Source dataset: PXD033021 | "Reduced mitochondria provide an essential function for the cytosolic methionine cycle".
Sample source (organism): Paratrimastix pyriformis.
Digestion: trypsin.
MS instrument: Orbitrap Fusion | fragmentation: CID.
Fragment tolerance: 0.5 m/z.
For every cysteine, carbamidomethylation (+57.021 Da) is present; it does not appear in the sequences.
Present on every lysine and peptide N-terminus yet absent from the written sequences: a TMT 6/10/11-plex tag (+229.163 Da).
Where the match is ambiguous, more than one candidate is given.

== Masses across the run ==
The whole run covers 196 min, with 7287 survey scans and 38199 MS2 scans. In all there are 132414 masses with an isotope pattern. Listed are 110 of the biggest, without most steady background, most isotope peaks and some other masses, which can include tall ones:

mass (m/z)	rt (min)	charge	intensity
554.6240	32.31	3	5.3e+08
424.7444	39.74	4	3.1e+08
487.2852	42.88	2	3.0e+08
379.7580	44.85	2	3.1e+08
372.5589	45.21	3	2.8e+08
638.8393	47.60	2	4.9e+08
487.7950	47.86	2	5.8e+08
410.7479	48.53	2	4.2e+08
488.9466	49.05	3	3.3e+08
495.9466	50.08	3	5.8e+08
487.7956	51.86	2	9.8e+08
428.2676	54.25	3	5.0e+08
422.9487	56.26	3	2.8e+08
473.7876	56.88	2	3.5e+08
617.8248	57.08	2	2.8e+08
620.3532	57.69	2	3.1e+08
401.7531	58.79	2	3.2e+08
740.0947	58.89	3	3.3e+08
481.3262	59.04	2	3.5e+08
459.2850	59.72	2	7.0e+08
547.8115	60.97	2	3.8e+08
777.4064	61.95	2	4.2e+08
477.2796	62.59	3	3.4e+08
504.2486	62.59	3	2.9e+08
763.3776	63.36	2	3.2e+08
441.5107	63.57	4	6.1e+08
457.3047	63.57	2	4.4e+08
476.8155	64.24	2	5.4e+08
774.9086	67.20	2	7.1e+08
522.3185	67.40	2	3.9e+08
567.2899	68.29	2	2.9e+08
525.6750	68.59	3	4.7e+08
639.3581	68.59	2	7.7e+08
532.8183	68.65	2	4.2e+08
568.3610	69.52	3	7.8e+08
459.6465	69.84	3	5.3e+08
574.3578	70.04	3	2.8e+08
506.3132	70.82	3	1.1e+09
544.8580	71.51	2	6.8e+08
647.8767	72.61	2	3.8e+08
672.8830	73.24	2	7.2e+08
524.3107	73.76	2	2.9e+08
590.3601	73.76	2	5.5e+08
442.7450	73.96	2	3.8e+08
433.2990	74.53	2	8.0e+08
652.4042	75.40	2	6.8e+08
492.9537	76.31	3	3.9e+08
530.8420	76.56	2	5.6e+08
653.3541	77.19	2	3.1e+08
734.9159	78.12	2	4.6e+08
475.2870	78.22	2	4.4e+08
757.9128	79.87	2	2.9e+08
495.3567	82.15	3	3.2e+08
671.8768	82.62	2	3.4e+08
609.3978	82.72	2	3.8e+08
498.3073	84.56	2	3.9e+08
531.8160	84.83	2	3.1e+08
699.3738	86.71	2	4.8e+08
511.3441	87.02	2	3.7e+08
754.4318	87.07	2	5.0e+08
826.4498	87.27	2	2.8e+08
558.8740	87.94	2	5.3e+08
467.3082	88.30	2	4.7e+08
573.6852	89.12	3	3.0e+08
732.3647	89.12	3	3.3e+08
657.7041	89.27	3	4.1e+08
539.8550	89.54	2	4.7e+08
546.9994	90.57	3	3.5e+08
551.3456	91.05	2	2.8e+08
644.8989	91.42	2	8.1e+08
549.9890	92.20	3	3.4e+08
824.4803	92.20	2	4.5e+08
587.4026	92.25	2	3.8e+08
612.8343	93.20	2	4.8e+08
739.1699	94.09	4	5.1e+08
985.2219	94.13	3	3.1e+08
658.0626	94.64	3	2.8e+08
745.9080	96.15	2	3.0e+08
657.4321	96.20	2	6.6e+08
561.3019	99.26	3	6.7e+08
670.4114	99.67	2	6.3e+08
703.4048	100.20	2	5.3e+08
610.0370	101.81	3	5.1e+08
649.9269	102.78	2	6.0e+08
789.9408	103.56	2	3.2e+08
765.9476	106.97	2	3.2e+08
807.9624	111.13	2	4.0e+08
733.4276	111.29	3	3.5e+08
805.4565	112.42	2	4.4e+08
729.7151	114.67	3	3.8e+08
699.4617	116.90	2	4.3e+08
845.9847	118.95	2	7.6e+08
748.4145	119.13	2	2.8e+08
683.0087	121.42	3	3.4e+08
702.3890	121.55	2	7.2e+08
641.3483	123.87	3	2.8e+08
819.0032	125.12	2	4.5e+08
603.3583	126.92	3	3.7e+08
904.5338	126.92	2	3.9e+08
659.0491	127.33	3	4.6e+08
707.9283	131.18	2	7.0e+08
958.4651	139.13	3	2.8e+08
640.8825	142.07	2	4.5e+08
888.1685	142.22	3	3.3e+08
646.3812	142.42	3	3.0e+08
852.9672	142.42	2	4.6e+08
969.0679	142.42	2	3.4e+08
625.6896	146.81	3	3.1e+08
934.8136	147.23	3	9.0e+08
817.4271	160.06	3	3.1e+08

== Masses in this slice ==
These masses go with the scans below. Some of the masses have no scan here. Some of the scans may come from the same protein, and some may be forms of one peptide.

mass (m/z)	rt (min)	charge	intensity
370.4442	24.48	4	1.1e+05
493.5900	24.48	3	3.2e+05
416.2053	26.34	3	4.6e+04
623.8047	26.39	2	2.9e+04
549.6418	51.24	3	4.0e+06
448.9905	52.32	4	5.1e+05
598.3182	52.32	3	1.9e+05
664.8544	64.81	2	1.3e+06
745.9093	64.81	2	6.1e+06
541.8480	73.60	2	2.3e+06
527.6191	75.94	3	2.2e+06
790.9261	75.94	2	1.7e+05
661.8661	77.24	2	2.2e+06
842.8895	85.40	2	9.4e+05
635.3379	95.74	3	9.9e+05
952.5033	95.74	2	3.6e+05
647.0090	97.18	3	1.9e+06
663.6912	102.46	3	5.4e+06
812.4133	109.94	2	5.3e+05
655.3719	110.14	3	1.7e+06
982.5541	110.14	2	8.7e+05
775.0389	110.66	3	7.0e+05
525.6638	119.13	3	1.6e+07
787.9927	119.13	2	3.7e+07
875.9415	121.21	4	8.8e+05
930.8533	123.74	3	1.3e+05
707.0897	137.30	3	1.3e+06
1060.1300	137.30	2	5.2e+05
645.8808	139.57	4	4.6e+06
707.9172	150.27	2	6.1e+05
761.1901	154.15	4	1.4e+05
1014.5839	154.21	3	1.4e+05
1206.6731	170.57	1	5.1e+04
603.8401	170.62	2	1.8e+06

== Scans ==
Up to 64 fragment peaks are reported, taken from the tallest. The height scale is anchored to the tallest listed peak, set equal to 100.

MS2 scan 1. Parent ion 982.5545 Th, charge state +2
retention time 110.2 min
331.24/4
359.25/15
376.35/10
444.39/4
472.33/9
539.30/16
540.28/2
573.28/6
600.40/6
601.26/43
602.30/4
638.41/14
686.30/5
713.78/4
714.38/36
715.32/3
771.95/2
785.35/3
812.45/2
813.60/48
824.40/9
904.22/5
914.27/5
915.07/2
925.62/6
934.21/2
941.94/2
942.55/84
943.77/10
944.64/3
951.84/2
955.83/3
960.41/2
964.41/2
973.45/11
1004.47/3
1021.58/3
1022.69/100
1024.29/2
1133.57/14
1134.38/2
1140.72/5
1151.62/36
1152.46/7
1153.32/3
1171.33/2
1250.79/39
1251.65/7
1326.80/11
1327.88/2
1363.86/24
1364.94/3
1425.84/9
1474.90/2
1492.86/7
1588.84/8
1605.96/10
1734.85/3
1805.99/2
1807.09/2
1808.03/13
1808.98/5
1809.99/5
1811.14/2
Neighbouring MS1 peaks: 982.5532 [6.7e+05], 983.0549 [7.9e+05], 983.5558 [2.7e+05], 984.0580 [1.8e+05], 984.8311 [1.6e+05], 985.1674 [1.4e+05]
Fragment ions: 376.35 = y1 +K, 539.30 = y2 +Y, 638.41 = y3 +V, 824.40 = y5 +GE, 925.62 = y6 +T, 1022.69 = y7 +P, 1151.62 = y8 +E, 1250.79 = y9 +V, 1363.86 = y10 +I, 1492.86 = y11 +E, 1605.96 = y12 +L, 359.25 = b1 +E, 472.33 = b2 +L, 601.26 = b3 +E, 714.38 = b4 +I, 813.60 = b5 +V, 942.55 = b6 +E, 1140.72 = b8 +PT, 1326.80 = b10 +GE, 1425.84 = b11 +V, 1588.84 = b12 +Y, 1004.47 = y7-H2O, 1133.57 = y8-H2O, 1474.90 = y11-H2O, 1021.58 = b7-H2O, 331.24 = a1, 444.39 = a2, 573.28 = a3, 973.45 = prec-H2O^2, 540.28 = y2 M+1, 602.30 = b3 M+1, 715.32 = b4 M+1, 1134.38 = y8-H2O M+1, 1152.46 = y8 M+1, 1251.65 = y9 M+1, 1327.88 = b10 M+1, 1364.94 = y10 M+1
Leading candidate: ELEIVEPTGEVYK (99%)
Source protein: Prefoldin beta subunit (PAPYR_2486, A0ABQ8UU05)

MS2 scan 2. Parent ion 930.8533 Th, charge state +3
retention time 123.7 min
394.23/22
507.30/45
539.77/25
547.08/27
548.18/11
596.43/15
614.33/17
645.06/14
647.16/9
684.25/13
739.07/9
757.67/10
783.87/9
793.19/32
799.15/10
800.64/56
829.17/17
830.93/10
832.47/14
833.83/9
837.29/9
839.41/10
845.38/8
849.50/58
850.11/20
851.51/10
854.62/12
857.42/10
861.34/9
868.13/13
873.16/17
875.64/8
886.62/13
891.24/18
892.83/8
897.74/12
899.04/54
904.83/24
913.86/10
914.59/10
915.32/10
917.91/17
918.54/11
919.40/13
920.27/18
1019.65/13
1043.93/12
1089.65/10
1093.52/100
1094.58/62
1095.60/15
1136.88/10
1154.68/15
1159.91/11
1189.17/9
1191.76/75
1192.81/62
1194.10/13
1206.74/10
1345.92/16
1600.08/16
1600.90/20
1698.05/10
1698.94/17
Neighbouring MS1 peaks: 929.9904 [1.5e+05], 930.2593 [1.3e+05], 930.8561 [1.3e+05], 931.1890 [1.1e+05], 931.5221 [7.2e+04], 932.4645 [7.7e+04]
Fragment ions: 684.25 = y8, 1093.52 = y13, 1206.74 = y14 +L, 1600.08 = y19, 800.64 = y19^2, 857.42 = y20^2 +L, 892.83 = y21^2 +A, 614.33 = b4, 839.41 = b7 +PAG, 1191.76 = b11, 1345.92 = b13 +PG, 757.67 = b15^2 +PA, 793.19 = b16^2 +A, 1698.05 = b17 +L, 849.50 = b17^2, 918.54 = b8-H2O, 596.43 = b4-H2O or b11^2, 1094.58 = y13 M+1, 1192.81 = b11 M+1, 1600.90 = y19 M+1
Leading candidate: ELAAPAGPAALPGPAALPGPASPAAAAAGR (90%)
Source protein: Uncharacterized protein (PAPYR_1960, A0ABQ8UQF6)

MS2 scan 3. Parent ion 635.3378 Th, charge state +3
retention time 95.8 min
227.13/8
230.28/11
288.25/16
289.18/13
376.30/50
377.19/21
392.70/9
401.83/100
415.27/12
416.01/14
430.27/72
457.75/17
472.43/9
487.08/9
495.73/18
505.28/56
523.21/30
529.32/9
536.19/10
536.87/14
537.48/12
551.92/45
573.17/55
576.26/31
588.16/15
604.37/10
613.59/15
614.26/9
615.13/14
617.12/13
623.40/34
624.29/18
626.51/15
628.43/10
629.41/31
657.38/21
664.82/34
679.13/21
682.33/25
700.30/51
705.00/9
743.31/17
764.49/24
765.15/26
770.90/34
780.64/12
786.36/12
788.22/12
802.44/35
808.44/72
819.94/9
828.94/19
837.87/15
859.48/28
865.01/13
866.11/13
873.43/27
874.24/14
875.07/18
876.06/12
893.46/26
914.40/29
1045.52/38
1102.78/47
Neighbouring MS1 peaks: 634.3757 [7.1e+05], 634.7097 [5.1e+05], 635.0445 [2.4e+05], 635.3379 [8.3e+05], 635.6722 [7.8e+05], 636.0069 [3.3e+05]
Fragment ions: 376.30 = y1 +K, 505.28 = y2 +E, 576.26 = y3 +A, 802.44 = y5 +PE, 401.83 = y5^2, 859.48 = y6 +G, 430.27 = y6^2, 495.73 = y7^2 +M, 529.32 = b2 +WI, 657.38 = b3 +Q, 786.36 = b4 +E, 914.40 = b5 +Q, 1045.52 = b6 +M, 523.21 = b6^2, 551.92 = b7^2 +G, 664.82 = b9^2 +PE, 700.30 = b10^2 +A, 765.15 = b11^2 +E
Leading candidate: WIQEQMGPEAEK (99%)
Source protein: Uncharacterized protein (PAPYR_8014, A0ABQ8UG89)

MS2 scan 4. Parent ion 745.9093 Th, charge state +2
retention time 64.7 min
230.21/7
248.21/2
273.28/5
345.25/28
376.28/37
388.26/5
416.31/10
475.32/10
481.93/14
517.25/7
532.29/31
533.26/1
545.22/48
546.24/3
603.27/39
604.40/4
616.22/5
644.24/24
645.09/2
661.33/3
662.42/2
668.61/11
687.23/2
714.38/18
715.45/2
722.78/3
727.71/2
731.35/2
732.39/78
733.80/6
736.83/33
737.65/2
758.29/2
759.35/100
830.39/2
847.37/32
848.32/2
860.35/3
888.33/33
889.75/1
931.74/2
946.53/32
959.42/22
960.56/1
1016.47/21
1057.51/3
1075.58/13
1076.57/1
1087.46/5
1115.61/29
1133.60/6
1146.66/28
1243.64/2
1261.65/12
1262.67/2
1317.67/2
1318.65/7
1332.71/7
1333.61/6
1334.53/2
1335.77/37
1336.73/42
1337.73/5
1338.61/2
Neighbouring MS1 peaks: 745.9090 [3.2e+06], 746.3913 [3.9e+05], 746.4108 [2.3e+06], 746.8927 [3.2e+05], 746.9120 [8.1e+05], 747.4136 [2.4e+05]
Fragment ions: 376.28 = y1 +K, 475.32 = y2 +V, 532.29 = y3 +G, 603.27 = y4 +A, 732.39 = y5 +E, 847.37 = y6 +D, 946.53 = y7 +V, 1075.58 = y8 +E, 1146.66 = y9 +A, 345.25 = b1 +D, 416.31 = b2 +A, 545.22 = b3 +E, 644.24 = b4 +V, 759.35 = b5 +D, 888.33 = b6 +E, 959.42 = b7 +A, 1016.47 = b8 +G, 1115.61 = b9 +V, 714.38 = y5-H2O, 1057.51 = y8-H2O, 388.26 = a2, 517.25 = a3, 616.22 = a4, 860.35 = a6, 1087.46 = a9, 736.83 = prec-H2O^2, 533.26 = y3 M+1, 546.24 = b3 M+1, 604.40 = y4 M+1, 645.09 = b4 M+1, 848.32 = y6 M+1, 960.56 = b7 M+1, 1076.57 = y8 M+1
Leading candidate: DAEVDEAGVK (99%)
Source protein: Ribosome biogenesis protein YTM1 (PAPYR_5382, A0ABQ8UKU6)

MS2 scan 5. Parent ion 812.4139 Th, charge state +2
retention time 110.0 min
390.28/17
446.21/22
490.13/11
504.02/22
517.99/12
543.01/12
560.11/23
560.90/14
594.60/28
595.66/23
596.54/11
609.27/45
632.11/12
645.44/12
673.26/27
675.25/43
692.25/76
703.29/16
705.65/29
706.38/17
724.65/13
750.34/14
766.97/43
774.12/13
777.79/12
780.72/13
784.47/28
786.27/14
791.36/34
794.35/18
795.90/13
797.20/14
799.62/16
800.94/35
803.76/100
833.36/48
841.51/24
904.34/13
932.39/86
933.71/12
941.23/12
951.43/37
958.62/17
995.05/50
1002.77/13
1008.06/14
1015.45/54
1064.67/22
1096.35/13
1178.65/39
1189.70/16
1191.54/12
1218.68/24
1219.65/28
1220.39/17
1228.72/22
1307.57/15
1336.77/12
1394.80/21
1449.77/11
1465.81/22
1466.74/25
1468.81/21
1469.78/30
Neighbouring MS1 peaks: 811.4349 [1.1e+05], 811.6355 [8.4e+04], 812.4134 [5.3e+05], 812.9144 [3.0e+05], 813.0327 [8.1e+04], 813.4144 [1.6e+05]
Fragment ions: 692.25 = y5, 791.36 = y6 +V, 951.43 = y7 +C, 1178.65 = y9 +NI, 1307.57 = y10 +E, 446.21 = b2 +SE, 560.11 = b3 +N, 673.26 = b4 +I, 833.36 = b5 +C, 932.39 = b6 +V, 1449.77 = b10, 675.25 = y5-NH3, 803.76 = prec-H2O^2
Leading candidate: SENICVPCFLR (99%)
Source protein: Uncharacterized protein (PAPYR_922, A0ABQ8UT43)

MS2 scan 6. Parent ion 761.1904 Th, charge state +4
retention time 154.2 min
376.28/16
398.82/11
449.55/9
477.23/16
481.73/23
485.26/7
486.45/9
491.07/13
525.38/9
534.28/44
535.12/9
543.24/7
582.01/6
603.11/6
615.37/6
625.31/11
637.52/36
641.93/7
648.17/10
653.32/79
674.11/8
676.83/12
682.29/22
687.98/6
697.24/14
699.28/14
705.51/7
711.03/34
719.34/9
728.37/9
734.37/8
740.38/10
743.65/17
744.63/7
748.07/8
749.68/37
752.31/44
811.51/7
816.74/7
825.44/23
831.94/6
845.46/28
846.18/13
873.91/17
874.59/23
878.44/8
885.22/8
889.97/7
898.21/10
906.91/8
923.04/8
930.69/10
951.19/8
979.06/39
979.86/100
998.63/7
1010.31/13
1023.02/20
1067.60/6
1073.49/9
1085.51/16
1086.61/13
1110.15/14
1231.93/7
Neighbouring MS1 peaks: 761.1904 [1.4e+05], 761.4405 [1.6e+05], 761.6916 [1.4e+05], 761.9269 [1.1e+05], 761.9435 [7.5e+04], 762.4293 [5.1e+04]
Fragment ions: 878.44 = y8, 637.52 = y12^2, 711.03 = y13^2 +F, 845.46 = y16^2 +GLV, 873.91 = y17^2 +G, 930.69 = y18^2 +I, 979.06 = y19^2 +P, 653.32 = y19^3, 1023.02 = y20^2 +S, 682.29 = y20^3, 749.68 = y22^3 +TT, 485.26 = b3 +AAL, 697.24 = b5 +PD, 998.63 = b8 +VTT, 1085.51 = b9 +S, 811.51 = b15^2, 885.22 = b16^2 +F, 1067.60 = b9-H2O, 1073.49 = y21^2 or b20-H2O^2, 1086.61 = b9 M+1
Leading candidate: AALPDVTTSPIGGLVFPGLQPLGVSHLR (99%)
Source protein: Uncharacterized protein (PAPYR_8634, A0ABQ8UA62)

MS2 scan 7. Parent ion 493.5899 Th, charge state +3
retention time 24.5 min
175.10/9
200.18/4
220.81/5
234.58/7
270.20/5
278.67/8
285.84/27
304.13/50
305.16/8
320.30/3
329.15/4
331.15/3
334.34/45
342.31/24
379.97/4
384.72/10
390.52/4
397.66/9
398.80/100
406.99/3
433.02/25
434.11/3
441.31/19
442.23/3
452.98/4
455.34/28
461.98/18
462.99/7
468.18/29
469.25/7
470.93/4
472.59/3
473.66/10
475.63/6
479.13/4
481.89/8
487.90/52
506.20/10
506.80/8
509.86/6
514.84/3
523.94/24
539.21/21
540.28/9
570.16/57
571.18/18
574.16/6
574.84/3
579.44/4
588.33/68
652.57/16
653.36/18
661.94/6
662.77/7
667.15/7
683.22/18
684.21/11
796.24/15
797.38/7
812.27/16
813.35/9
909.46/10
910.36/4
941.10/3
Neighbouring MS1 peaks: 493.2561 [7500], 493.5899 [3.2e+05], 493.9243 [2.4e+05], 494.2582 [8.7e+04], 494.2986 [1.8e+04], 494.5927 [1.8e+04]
Fragment ions: 175.10 = y1 +R, 304.13 = y2 +E, 433.02 = y3 +E, 570.16 = y4 +H, 683.22 = y5 +I, 342.31 = y5^2, 812.27 = y6 +E, 506.20 = y8^2 +AQ, 574.84 = y9^2 +H, 331.15 = b1 +T, 468.18 = b2 +H, 234.58 = b2^2, 539.21 = b3 +A, 270.20 = b3^2, 667.15 = b4 +Q, 334.34 = b4^2, 796.24 = b5 +E, 398.80 = b5^2, 909.46 = b6 +I, 455.34 = b6^2, 523.94 = b7^2 +H, 588.33 = b8^2 +E, 652.57 = b9^2 +E, 397.66 = y6-H2O^2, 434.11 = y3 M+1, 469.25 = b2 M+1, 540.28 = b3 M+1, 571.18 = y4 M+1, 797.38 = b5 M+1, 813.35 = y6 M+1, 910.36 = b6 M+1
Leading candidate: THAQEIHEER (99%)
Source protein: Small nuclear ribonucleoprotein E (PAPYR_3546, A0ABQ8US44)

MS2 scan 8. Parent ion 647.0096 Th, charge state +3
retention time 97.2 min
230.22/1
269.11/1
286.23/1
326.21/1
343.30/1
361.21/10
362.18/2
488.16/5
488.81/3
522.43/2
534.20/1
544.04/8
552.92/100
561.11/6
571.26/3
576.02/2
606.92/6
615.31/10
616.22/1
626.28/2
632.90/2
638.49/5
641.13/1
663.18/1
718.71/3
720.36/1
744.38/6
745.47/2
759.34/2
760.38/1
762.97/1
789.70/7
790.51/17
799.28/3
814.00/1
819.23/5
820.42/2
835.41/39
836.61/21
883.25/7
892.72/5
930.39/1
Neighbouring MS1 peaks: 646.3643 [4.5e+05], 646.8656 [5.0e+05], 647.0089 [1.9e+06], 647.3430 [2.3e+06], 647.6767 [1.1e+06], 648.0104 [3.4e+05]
Fragment ions: 361.21 = y3 +GER, 819.23 = y7, 488.16 = y8^2 +R, 552.92 = y9^2 +E, 835.41 = b5, 362.18 = y3 M+1, 820.42 = y7 M+1
Leading candidate: LTYLDERPVFDGER (99%)
Source protein: Outer arm dynein light chain 1 (PAPYR_8653, A0ABQ8UEB2)

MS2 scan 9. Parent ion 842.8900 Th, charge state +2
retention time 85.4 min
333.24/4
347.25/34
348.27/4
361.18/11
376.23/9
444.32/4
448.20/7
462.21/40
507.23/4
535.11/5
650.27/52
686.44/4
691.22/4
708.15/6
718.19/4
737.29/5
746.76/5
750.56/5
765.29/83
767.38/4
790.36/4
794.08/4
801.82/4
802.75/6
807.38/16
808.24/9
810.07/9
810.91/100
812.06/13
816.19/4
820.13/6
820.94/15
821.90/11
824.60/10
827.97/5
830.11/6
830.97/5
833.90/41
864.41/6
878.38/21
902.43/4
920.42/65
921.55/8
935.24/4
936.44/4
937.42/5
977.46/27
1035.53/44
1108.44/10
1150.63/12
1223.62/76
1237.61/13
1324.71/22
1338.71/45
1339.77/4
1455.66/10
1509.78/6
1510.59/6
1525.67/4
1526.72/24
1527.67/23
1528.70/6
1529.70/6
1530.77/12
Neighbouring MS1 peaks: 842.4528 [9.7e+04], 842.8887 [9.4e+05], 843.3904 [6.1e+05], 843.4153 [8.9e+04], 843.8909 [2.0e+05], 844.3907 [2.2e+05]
Fragment ions: 347.25 = y3 +ATR, 462.21 = y4 +D, 807.38 = y7 +VMD, 920.42 = y8 +I, 1035.53 = y9 +D, 1150.63 = y10 +D, 1237.61 = y11 +S, 1324.71 = y12 +S, 361.18 = b1 +M, 448.20 = b2 +S, 650.27 = b4 +SD, 765.29 = b5 +D, 878.38 = b6 +I, 977.46 = b7 +V, 1108.44 = b8 +M, 1223.62 = b9 +D, 1338.71 = b10 +D, 1510.59 = b12 +AT, 444.32 = y4-H2O, 691.22 = y6-NH3, 790.36 = y7-NH3, 902.43 = y8-H2O, 333.24 = a1, 507.23 = a3, 737.29 = a5, 833.90 = prec-H2O^2, 808.24 = y7 M+1, 921.55 = y8 M+1, 1339.77 = b10 M+1
Leading candidate: MSSDDIVMDDATR (99%)
Source protein: Uncharacterized protein (PAPYR_3152, A0ABQ8UT48)

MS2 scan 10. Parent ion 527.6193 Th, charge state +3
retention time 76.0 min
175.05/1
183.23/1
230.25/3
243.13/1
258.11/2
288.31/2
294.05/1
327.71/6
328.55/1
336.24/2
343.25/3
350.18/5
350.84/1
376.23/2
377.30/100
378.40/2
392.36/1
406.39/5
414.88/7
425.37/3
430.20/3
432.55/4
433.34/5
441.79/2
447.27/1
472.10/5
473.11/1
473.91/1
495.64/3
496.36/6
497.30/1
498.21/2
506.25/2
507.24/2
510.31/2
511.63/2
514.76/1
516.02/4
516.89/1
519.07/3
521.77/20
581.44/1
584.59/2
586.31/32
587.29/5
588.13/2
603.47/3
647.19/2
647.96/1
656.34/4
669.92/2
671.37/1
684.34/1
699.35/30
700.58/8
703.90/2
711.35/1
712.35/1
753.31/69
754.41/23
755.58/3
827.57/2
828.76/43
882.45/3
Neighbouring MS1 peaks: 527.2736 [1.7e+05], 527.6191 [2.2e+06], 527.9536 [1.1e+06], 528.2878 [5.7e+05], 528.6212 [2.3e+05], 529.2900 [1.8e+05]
Fragment ions: 288.31 = y2 +LR, 425.37 = y3 +H, 496.36 = y4 +A, 656.34 = y5 +C, 753.31 = y6 +P, 377.30 = y6^2, 882.45 = y7 +E, 498.21 = y8^2 +L, 343.25 = b1 +I, 472.10 = b2 +E, 586.31 = b3 +N, 699.35 = b4 +L, 414.88 = b5^2 +E, 521.77 = prec-H2O^3, 473.11 = b2 M+1, 497.30 = y4 M+1, 587.29 = b3 M+1, 754.41 = y6 M+1
Leading candidate: IENLEPCAHLR (99%)
Source protein: Outer arm dynein light chain 1 (PAPYR_8653, A0ABQ8UEB2)

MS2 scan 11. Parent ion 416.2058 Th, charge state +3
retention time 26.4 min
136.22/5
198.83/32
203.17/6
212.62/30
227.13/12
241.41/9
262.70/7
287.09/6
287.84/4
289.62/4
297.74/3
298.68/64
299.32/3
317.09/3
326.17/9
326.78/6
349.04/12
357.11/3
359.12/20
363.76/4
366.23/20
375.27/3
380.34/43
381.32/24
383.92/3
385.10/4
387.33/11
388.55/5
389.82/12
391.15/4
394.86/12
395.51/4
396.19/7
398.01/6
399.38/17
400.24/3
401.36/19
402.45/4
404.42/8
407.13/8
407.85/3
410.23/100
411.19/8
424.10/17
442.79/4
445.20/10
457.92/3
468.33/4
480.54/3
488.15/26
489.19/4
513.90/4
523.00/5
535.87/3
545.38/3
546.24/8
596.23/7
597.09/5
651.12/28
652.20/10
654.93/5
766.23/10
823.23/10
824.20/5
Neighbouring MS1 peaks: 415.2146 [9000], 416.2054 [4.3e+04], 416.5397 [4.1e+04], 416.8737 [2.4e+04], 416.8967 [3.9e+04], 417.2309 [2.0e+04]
Fragment ions: 359.12 = y3 +RPS, 488.15 = y4 +E, 651.12 = y5 +Y, 326.17 = y5^2, 766.23 = y6 +D, 823.23 = y7 +G, 287.09 = b1 +G, 424.10 = b2 +H, 212.62 = b2^2, 596.23 = b4 +GD, 298.68 = b4^2, 380.34 = b5^2 +Y, 445.20 = b6^2 +E, 349.04 = b7^3 +R, 396.19 = a2, 410.23 = prec-H2O^3, 489.19 = y4 M+1, 652.20 = y5 M+1, 824.20 = y7 M+1
Leading candidate: GHGDYERPS (99%)
Source protein: Uncharacterized protein (PAPYR_3152, A0ABQ8UT48)

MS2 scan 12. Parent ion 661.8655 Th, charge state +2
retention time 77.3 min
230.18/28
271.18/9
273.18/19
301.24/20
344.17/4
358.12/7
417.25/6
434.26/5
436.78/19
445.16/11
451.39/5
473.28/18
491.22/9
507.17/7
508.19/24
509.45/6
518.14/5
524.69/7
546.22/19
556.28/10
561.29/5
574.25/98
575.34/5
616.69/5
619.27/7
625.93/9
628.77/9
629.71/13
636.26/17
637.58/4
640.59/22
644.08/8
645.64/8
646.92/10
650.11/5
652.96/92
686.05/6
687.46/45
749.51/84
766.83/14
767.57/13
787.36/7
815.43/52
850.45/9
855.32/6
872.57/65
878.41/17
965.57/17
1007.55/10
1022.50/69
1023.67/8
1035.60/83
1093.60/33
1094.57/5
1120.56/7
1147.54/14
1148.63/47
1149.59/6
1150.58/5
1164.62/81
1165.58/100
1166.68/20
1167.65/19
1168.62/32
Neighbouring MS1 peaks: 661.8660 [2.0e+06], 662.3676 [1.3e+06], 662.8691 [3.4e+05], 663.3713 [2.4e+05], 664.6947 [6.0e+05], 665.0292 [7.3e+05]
Fragment ions: 451.39 = y3 +YLR, 508.19 = y4 +G, 636.26 = y5 +Q, 749.51 = y6 +I, 878.41 = y7 +E, 965.57 = y8 +S, 1022.50 = y9 +G, 301.24 = b1 +A, 358.12 = b2 +G, 445.16 = b3 +S, 574.25 = b4 +E, 687.46 = b5 +I, 815.43 = b6 +Q, 872.57 = b7 +G, 1035.60 = b8 +Y, 1148.63 = b9 +L, 271.18 = y2-NH3, 434.26 = y3-NH3, 491.22 = y4-NH3, 619.27 = y5-NH3, 556.28 = b4-H2O, 855.32 = b7-NH3, 273.18 = a1, 417.25 = a3, 546.22 = a4, 1007.55 = a8, 1120.56 = a9, 652.96 = prec-H2O^2, 575.34 = b4 M+1, 1023.67 = y9 M+1, 1149.59 = b9 M+1
Leading candidate: AGSEIQGYLR (99%)
Source protein: Growth hormone-regulated TBC protein 1 (PAPYR_4765, A0ABQ8UJ36)

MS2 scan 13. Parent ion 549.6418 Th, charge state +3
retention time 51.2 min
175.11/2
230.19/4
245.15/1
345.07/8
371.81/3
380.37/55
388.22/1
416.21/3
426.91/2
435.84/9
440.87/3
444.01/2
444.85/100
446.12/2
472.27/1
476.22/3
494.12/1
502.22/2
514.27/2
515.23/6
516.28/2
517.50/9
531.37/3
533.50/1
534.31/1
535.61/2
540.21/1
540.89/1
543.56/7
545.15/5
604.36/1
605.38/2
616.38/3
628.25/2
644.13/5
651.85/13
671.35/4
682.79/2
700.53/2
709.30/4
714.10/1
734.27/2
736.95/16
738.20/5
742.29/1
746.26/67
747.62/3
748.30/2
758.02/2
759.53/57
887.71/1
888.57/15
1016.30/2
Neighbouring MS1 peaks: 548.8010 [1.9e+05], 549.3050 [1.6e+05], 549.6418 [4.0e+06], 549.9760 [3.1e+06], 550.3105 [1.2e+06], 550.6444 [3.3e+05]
Compared with scan 4, the neutral mass is about 156.10 Da heavier. The peaks in common include that scan's b2 and b3. Moved by the same mass: that scan's y4 to 759.53 (y5 here), y5 to 888.57 (y6 here).
Fragment ions: 175.11 = y1 +R, 759.53 = y5, 888.57 = y6 +E, 651.85 = y10^2, 416.21 = b2 +DA, 545.15 = b3 +E, 736.95 = b10^2, 671.35 = y4-NH3, 517.50 = a3, 380.37 = y5^2 or b5^2, 435.84 = b6-H2O^2 or y6-H2O^2, 444.85 = y6^2 or b6^2
Leading candidate: DAEVDEAGVKR (99%)
Source protein: Ribosome biogenesis protein YTM1 (PAPYR_5382, A0ABQ8UKU6)

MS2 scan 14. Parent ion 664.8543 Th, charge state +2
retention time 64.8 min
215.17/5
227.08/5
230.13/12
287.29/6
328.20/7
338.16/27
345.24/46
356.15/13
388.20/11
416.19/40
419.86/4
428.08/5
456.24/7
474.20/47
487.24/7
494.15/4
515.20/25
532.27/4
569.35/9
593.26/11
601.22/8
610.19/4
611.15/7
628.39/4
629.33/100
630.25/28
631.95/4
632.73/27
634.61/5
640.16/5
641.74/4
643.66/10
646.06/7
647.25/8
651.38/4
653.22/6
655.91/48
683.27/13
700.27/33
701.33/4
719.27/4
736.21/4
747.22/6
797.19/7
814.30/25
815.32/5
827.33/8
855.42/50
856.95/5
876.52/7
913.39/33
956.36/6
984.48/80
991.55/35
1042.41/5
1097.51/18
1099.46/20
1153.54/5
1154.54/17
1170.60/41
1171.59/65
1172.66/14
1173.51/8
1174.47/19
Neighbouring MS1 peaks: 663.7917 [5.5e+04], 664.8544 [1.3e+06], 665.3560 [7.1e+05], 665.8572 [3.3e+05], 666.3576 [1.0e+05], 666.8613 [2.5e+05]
Fragment ions: 345.24 = y3 +LGR, 474.20 = y4 +E, 700.27 = y6 +PE, 814.30 = y7 +N, 913.39 = y8 +V, 1042.41 = y9 +E, 287.29 = b1 +G, 416.19 = b2 +E, 515.20 = b3 +V, 629.33 = b4 +N, 855.42 = b6 +PE, 984.48 = b7 +E, 1097.51 = b8 +L, 1154.54 = b9 +G, 215.17 = y2-NH3, 328.20 = y3-NH3, 456.24 = y4-H2O, 683.27 = y6-NH3, 388.20 = a2, 487.24 = a3, 601.22 = a4, 655.91 = prec-H2O^2, 630.25 = b4 M+1, 701.33 = y6 M+1, 815.32 = y7 M+1
Leading candidate: GEVNPEELGR (99%)
Source protein: Uncharacterized protein (PAPYR_3152, A0ABQ8UT48)

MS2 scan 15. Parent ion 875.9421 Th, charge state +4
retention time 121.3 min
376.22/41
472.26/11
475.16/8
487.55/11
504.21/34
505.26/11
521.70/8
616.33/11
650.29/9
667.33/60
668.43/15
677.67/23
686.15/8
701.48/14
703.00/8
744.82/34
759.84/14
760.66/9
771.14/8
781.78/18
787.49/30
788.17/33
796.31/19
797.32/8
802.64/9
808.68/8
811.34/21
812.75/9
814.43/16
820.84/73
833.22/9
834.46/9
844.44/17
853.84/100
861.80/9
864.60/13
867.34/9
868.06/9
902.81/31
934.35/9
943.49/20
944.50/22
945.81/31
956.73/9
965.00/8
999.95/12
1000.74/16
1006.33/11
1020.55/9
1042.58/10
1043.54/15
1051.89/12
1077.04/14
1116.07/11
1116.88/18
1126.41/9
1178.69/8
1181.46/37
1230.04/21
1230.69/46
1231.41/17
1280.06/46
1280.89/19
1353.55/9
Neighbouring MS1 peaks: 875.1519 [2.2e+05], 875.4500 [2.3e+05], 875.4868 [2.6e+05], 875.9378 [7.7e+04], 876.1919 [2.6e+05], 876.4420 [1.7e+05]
Fragment ions: 376.22 = y1 +K, 504.21 = y2 +Q, 667.33 = y3 +Y, 796.31 = y4 +E, 943.49 = y5 +F, 472.26 = y5^2, 521.70 = y6^2 +V, 811.34 = y16^3, 1116.07 = b16^2, 1230.04 = b18^2 +EV, 1280.06 = b19^2 +V, 650.29 = y3-NH3, 1181.46 = b9-H2O, 1042.58 = y6 or b15-H2O^2, 1353.55 = b11-H2O or b20^2, 505.26 = y2 M+1, 668.43 = y3 M+1, 797.32 = y4 M+1
Leading candidate: DAPLEEADETADEEKEEVVFEYQK (90%)
Source protein: Uncharacterized protein (PAPYR_8014, A0ABQ8UG89)

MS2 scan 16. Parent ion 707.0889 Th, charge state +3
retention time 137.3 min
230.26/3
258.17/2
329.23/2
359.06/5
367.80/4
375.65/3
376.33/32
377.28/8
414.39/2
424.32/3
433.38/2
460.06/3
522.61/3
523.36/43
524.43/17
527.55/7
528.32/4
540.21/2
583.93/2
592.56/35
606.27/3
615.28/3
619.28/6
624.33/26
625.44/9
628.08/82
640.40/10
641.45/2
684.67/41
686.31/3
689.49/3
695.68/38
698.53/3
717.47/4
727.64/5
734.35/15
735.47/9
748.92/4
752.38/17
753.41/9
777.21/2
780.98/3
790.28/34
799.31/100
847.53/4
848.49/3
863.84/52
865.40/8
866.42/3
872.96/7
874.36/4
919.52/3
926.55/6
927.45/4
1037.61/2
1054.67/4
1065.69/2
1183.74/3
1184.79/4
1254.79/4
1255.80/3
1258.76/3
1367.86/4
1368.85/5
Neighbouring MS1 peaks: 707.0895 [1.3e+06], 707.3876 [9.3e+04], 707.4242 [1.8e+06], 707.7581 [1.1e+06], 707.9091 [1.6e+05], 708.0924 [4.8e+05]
Fragment ions: 376.33 = y1 +K, 523.36 = y2 +F, 624.33 = y3 +T, 752.38 = y4 +Q, 865.40 = y5 +L, 433.38 = y5^2, 1065.69 = y7 +EA, 414.39 = b2 +LA, 640.40 = b4 +LL, 727.64 = b5 +S, 926.55 = b7 +AQ, 1054.67 = b8 +Q, 1183.74 = b9 +E, 592.56 = b9^2, 1254.79 = b10 +A, 628.08 = b10^2, 1367.86 = b11 +L, 684.67 = b11^2, 799.31 = b13^2 +QT, 606.27 = y3-H2O, 734.35 = y4-H2O, 847.53 = y5-H2O, 919.52 = y6-NH3, 1037.61 = b8-NH3, 790.28 = b13-H2O^2, 863.84 = b14-H2O^2, 377.28 = y1 M+1, 524.43 = y2 M+1, 625.44 = y3 M+1, 641.45 = b4 M+1, 735.47 = y4-H2O M+1, 753.41 = y4 M+1, 866.42 = y5 M+1, 927.45 = b7 M+1, 1255.80 = b10 M+1
Leading candidate: LALLSAQQEALQTFK (99%)
Source protein: Uncharacterized protein (PAPYR_8014, A0ABQ8UG89)

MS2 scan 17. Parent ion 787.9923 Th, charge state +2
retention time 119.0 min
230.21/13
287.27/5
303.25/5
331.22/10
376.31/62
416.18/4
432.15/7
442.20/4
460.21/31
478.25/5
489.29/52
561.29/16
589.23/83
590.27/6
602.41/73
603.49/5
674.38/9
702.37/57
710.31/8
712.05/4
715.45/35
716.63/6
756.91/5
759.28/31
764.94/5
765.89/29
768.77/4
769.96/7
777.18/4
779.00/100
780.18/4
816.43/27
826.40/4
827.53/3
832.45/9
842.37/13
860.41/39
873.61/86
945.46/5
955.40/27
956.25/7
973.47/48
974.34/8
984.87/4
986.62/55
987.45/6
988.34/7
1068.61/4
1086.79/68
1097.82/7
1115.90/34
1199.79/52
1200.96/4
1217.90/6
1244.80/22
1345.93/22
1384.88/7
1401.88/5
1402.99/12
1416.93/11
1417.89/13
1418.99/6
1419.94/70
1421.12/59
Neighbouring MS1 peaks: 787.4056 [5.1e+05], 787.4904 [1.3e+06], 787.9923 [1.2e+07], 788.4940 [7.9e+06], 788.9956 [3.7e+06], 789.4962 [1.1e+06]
Fragment ions: 376.31 = y1 +K, 489.29 = y2 +L, 602.41 = y3 +L, 715.45 = y4 +I, 816.43 = y5 +T, 873.61 = y6 +G, 986.62 = y7 +L, 1244.80 = y9 +EE, 331.22 = b1 +T, 460.21 = b2 +E, 589.23 = b3 +E, 702.37 = b4 +L, 759.28 = b5 +G, 860.41 = b6 +T, 973.47 = b7 +I, 1199.79 = b9 +LL, 442.20 = b2-H2O, 842.37 = b6-H2O, 955.40 = b7-H2O, 1068.61 = b8-H2O, 303.25 = a1, 432.15 = a2, 561.29 = a3, 674.38 = a4, 832.45 = a6, 945.46 = a7, 779.00 = prec-H2O^2, 590.27 = b3 M+1, 603.49 = y3 M+1, 716.63 = y4 M+1, 956.25 = b7-H2O M+1, 974.34 = b7 M+1, 987.45 = y7 M+1, 1200.96 = b9 M+1
Leading candidate: TEELGTILLK (99%)
Source protein: Small nuclear ribonucleoprotein E (PAPYR_3546, A0ABQ8US44)

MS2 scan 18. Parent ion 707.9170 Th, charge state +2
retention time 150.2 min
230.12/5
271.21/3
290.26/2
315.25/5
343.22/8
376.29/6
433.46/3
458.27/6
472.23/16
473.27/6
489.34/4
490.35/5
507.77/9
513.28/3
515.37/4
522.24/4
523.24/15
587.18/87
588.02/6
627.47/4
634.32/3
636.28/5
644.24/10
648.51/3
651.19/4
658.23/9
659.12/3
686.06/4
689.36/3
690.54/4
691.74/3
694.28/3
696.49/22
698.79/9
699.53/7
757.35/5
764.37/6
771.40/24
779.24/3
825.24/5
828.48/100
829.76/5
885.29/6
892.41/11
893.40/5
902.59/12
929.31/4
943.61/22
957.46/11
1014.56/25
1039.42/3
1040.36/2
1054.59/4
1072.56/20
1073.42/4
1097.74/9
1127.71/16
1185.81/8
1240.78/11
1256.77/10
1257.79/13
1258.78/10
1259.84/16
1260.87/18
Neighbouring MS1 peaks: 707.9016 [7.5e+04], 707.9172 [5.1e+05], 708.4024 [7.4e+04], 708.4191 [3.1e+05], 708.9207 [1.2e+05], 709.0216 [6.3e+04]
Fragment ions: 458.27 = y4, 644.24 = y5 +W, 757.35 = y6 +L, 828.48 = y7 +A, 943.61 = y8 +D, 1072.56 = y9 +E, 343.22 = b1 +L, 472.23 = b2 +E, 587.18 = b3 +D, 658.23 = b4 +A, 771.40 = b5 +L, 957.46 = b6 +W, 1014.56 = b7 +G, 1127.71 = b8 +L, 1240.78 = b9 +I, 271.21 = y2-NH3, 627.47 = y5-NH3, 1054.59 = y9-H2O, 315.25 = a1, 698.79 = prec-H2O^2, 473.27 = b2 M+1, 588.02 = b3 M+1, 659.12 = b4 M+1, 1073.42 = y9 M+1
Leading candidate: LEDALWGLIR (99%)
Source protein: ubiquitinyl hydrolase 1 (PAPYR_4377, A0ABQ8UNN6)

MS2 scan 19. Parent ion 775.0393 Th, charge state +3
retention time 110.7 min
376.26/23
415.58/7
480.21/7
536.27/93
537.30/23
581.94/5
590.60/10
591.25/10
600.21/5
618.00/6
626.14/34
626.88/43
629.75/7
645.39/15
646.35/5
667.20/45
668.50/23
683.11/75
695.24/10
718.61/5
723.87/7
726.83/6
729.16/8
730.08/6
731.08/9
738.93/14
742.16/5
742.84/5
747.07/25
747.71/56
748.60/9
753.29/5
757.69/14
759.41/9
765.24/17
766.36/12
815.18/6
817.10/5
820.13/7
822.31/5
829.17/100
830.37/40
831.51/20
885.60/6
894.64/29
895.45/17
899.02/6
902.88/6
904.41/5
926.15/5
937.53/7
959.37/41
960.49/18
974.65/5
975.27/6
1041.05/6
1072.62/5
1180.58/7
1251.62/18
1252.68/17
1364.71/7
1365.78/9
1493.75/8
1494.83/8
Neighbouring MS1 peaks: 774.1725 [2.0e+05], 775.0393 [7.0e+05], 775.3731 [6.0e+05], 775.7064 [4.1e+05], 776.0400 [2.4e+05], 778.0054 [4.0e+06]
Fragment ions: none
Leading candidate: no reliable match

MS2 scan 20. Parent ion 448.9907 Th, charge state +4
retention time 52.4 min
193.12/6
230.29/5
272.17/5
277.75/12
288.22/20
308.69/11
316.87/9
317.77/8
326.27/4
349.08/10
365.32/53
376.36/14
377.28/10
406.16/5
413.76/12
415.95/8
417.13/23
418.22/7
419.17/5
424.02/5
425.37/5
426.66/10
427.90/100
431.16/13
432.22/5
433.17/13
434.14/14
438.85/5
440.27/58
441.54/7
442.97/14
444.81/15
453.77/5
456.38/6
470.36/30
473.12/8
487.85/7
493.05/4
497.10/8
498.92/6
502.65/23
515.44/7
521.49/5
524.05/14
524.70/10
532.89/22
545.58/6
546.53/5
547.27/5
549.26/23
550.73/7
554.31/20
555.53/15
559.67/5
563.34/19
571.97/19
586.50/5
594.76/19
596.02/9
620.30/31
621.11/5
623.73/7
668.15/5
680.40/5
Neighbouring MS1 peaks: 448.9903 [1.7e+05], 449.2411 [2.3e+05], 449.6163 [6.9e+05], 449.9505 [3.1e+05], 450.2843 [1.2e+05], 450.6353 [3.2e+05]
Fragment ions: 288.22 = y2 +LR, 417.13 = y3 +E, 554.31 = y4 +H, 277.75 = y4^2, 427.90 = y6^2 +WN, 532.89 = y8^2 +PI, 365.32 = b4^2, 413.76 = b5^2 +P, 470.36 = b6^2 +I, 563.34 = b7^2 +W, 620.30 = b8^2 +N, 444.81 = prec-H2O^4, 418.22 = y3 M+1
Leading candidate: NNRDPIWNHELR (99%)
Source protein: Growth hormone-regulated TBC protein 1 (PAPYR_4765, A0ABQ8UJ36)

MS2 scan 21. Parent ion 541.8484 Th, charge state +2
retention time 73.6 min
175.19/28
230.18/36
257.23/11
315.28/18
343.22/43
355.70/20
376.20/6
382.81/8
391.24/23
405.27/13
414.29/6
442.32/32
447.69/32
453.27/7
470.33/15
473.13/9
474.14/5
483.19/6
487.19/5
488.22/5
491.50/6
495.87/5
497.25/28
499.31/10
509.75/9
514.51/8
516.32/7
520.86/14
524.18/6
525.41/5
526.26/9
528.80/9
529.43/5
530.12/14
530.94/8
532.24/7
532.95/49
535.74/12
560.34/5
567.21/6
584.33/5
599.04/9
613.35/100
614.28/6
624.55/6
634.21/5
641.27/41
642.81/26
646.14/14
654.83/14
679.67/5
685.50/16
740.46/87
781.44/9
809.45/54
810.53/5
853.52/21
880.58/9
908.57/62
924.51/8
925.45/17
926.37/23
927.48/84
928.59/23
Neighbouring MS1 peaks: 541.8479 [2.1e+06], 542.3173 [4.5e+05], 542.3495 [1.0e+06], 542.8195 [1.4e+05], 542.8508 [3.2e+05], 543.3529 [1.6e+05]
Fragment ions: 175.19 = y1 +R, 470.33 = y4 +PVV, 584.33 = y5 +N, 641.27 = y6 +G, 740.46 = y7 +V, 343.22 = b1 +L, 442.32 = b2 +V, 499.31 = b3 +G, 613.35 = b4 +N, 809.45 = b6 +PV, 908.57 = b7 +V, 257.23 = y2-NH3, 453.27 = y4-NH3, 315.28 = a1, 414.29 = a2, 880.58 = a7, 532.95 = prec-H2O^2, 614.28 = b4 M+1, 810.53 = b6 M+1
Leading candidate: LVGNPVVR (99%)
Source protein: Outer arm dynein light chain 1 (PAPYR_8653, A0ABQ8UEB2)

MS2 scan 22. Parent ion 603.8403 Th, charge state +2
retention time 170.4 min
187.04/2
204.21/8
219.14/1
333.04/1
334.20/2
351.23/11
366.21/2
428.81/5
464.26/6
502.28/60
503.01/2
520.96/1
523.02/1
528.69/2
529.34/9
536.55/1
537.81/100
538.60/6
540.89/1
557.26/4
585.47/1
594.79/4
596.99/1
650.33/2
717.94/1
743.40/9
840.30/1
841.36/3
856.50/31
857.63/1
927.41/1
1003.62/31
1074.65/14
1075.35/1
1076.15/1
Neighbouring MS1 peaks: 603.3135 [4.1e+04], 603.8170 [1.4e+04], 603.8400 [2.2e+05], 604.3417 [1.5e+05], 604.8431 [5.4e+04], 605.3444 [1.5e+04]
Fragment ions: 204.21 = y2 +AN, 351.23 = y3 +F, 464.26 = y4 +L, 557.26 = b3 +IDV, 743.40 = b4 +W, 856.50 = b5 +L, 1003.62 = b6 +F, 1074.65 = b7 +A, 529.34 = a3, 594.79 = prec-H2O^2, 857.63 = b5 M+1
Leading candidate: IDVWLFAN (99%)
Source protein: Small nuclear ribonucleoprotein E (PAPYR_3546, A0ABQ8US44)

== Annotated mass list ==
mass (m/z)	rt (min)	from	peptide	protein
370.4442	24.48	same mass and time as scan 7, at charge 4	THAQEIHEER	Small nuclear ribonucleoprotein E (A0ABQ8US44)
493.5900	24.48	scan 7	THAQEIHEER	Small nuclear ribonucleoprotein E (A0ABQ8US44)
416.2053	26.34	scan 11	GHGDYERPS	Uncharacterized protein (A0ABQ8UT48)
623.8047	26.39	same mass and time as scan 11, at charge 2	GHGDYERPS	Uncharacterized protein (A0ABQ8UT48)
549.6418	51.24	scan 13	DAEVDEAGVKR	Ribosome biogenesis protein YTM1 (A0ABQ8UKU6)
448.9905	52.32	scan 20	NNRDPIWNHELR	Growth hormone-regulated TBC protein 1 (A0ABQ8UJ36)
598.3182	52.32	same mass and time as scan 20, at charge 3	NNRDPIWNHELR	Growth hormone-regulated TBC protein 1 (A0ABQ8UJ36)
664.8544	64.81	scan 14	GEVNPEELGR	Uncharacterized protein (A0ABQ8UT48)
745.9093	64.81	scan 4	DAEVDEAGVK	Ribosome biogenesis protein YTM1 (A0ABQ8UKU6)
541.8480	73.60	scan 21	LVGNPVVR	Outer arm dynein light chain 1 (A0ABQ8UEB2)
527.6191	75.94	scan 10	IENLEPCAHLR	Outer arm dynein light chain 1 (A0ABQ8UEB2)
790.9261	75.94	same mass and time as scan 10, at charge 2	IENLEPCAHLR	Outer arm dynein light chain 1 (A0ABQ8UEB2)
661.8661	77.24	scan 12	AGSEIQGYLR	Growth hormone-regulated TBC protein 1 (A0ABQ8UJ36)
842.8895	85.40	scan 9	MSSDDIVMDDATR	Uncharacterized protein (A0ABQ8UT48)
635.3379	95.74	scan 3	WIQEQMGPEAEK	Uncharacterized protein (A0ABQ8UG89)
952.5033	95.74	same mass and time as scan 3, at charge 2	WIQEQMGPEAEK	Uncharacterized protein (A0ABQ8UG89)
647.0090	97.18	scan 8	LTYLDERPVFDGER	Outer arm dynein light chain 1 (A0ABQ8UEB2)
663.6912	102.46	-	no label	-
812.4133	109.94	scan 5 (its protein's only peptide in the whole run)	SENICVPCFLR	Uncharacterized protein (A0ABQ8UT43) (rests on one peptide)
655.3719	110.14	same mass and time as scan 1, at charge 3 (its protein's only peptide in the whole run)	ELEIVEPTGEVYK	Prefoldin beta subunit (A0ABQ8UU05) (rests on one peptide)
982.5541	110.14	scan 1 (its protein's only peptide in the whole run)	ELEIVEPTGEVYK	Prefoldin beta subunit (A0ABQ8UU05) (rests on one peptide)
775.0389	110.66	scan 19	no label	-
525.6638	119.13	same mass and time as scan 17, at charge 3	TEELGTILLK	Small nuclear ribonucleoprotein E (A0ABQ8US44)
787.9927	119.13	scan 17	TEELGTILLK	Small nuclear ribonucleoprotein E (A0ABQ8US44)
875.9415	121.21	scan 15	DAPLEEADETADEEKEEVVFEYQK	Uncharacterized protein (A0ABQ8UG89)
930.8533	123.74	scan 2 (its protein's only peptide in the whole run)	ELAAPAGPAALPGPAALPGPASPAAAAAGR	Uncharacterized protein (A0ABQ8UQF6) (rests on one peptide)
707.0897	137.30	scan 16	LALLSAQQEALQTFK	Uncharacterized protein (A0ABQ8UG89)
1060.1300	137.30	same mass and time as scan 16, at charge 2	LALLSAQQEALQTFK	Uncharacterized protein (A0ABQ8UG89)
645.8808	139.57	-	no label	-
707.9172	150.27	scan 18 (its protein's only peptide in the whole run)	LEDALWGLIR	ubiquitinyl hydrolase 1 (A0ABQ8UNN6) (rests on one peptide)
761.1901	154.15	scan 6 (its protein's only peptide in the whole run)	AALPDVTTSPIGGLVFPGLQPLGVSHLR	Uncharacterized protein (A0ABQ8UA62) (rests on one peptide)
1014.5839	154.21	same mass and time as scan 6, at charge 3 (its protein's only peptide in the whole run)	AALPDVTTSPIGGLVFPGLQPLGVSHLR	Uncharacterized protein (A0ABQ8UA62) (rests on one peptide)
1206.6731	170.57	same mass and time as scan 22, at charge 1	IDVWLFAN	Small nuclear ribonucleoprotein E (A0ABQ8US44)
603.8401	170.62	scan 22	IDVWLFAN	Small nuclear ribonucleoprotein E (A0ABQ8US44)

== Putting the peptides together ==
- Scans 3, 15 and 16: 3 peptides of Uncharacterized protein (PAPYR_8014, A0ABQ8UG89). These scans cover residues 38-52, 68-91 and 430-441 of its 455 residues.
- Scans 4 and 13: 2 peptides of Ribosome biogenesis protein YTM1 (PAPYR_5382, A0ABQ8UKU6). These scans cover residues 254-264 of its 510 residues.
- Scans 7, 17 and 22: 3 peptides of Small nuclear ribonucleoprotein E (PAPYR_3546, A0ABQ8US44). These scans cover residues 18-25 and 46-65 of its 83 residues.
- Scans 8, 10 and 21: 3 peptides of Outer arm dynein light chain 1 (PAPYR_8653, A0ABQ8UEB2). These scans cover residues 80-90, 190-197 and 214-227 of its 639 residues.
- Scans 9, 11 and 14: 3 peptides of Uncharacterized protein (PAPYR_3152, A0ABQ8UT48). These scans cover residues 121-129, 221-233 and 239-248 of its 311 residues.
- Scans 12 and 20: 2 peptides of Growth hormone-regulated TBC protein 1 (PAPYR_4765, A0ABQ8UJ36). These scans cover residues 140-149 and 234-245 of its 1229 residues.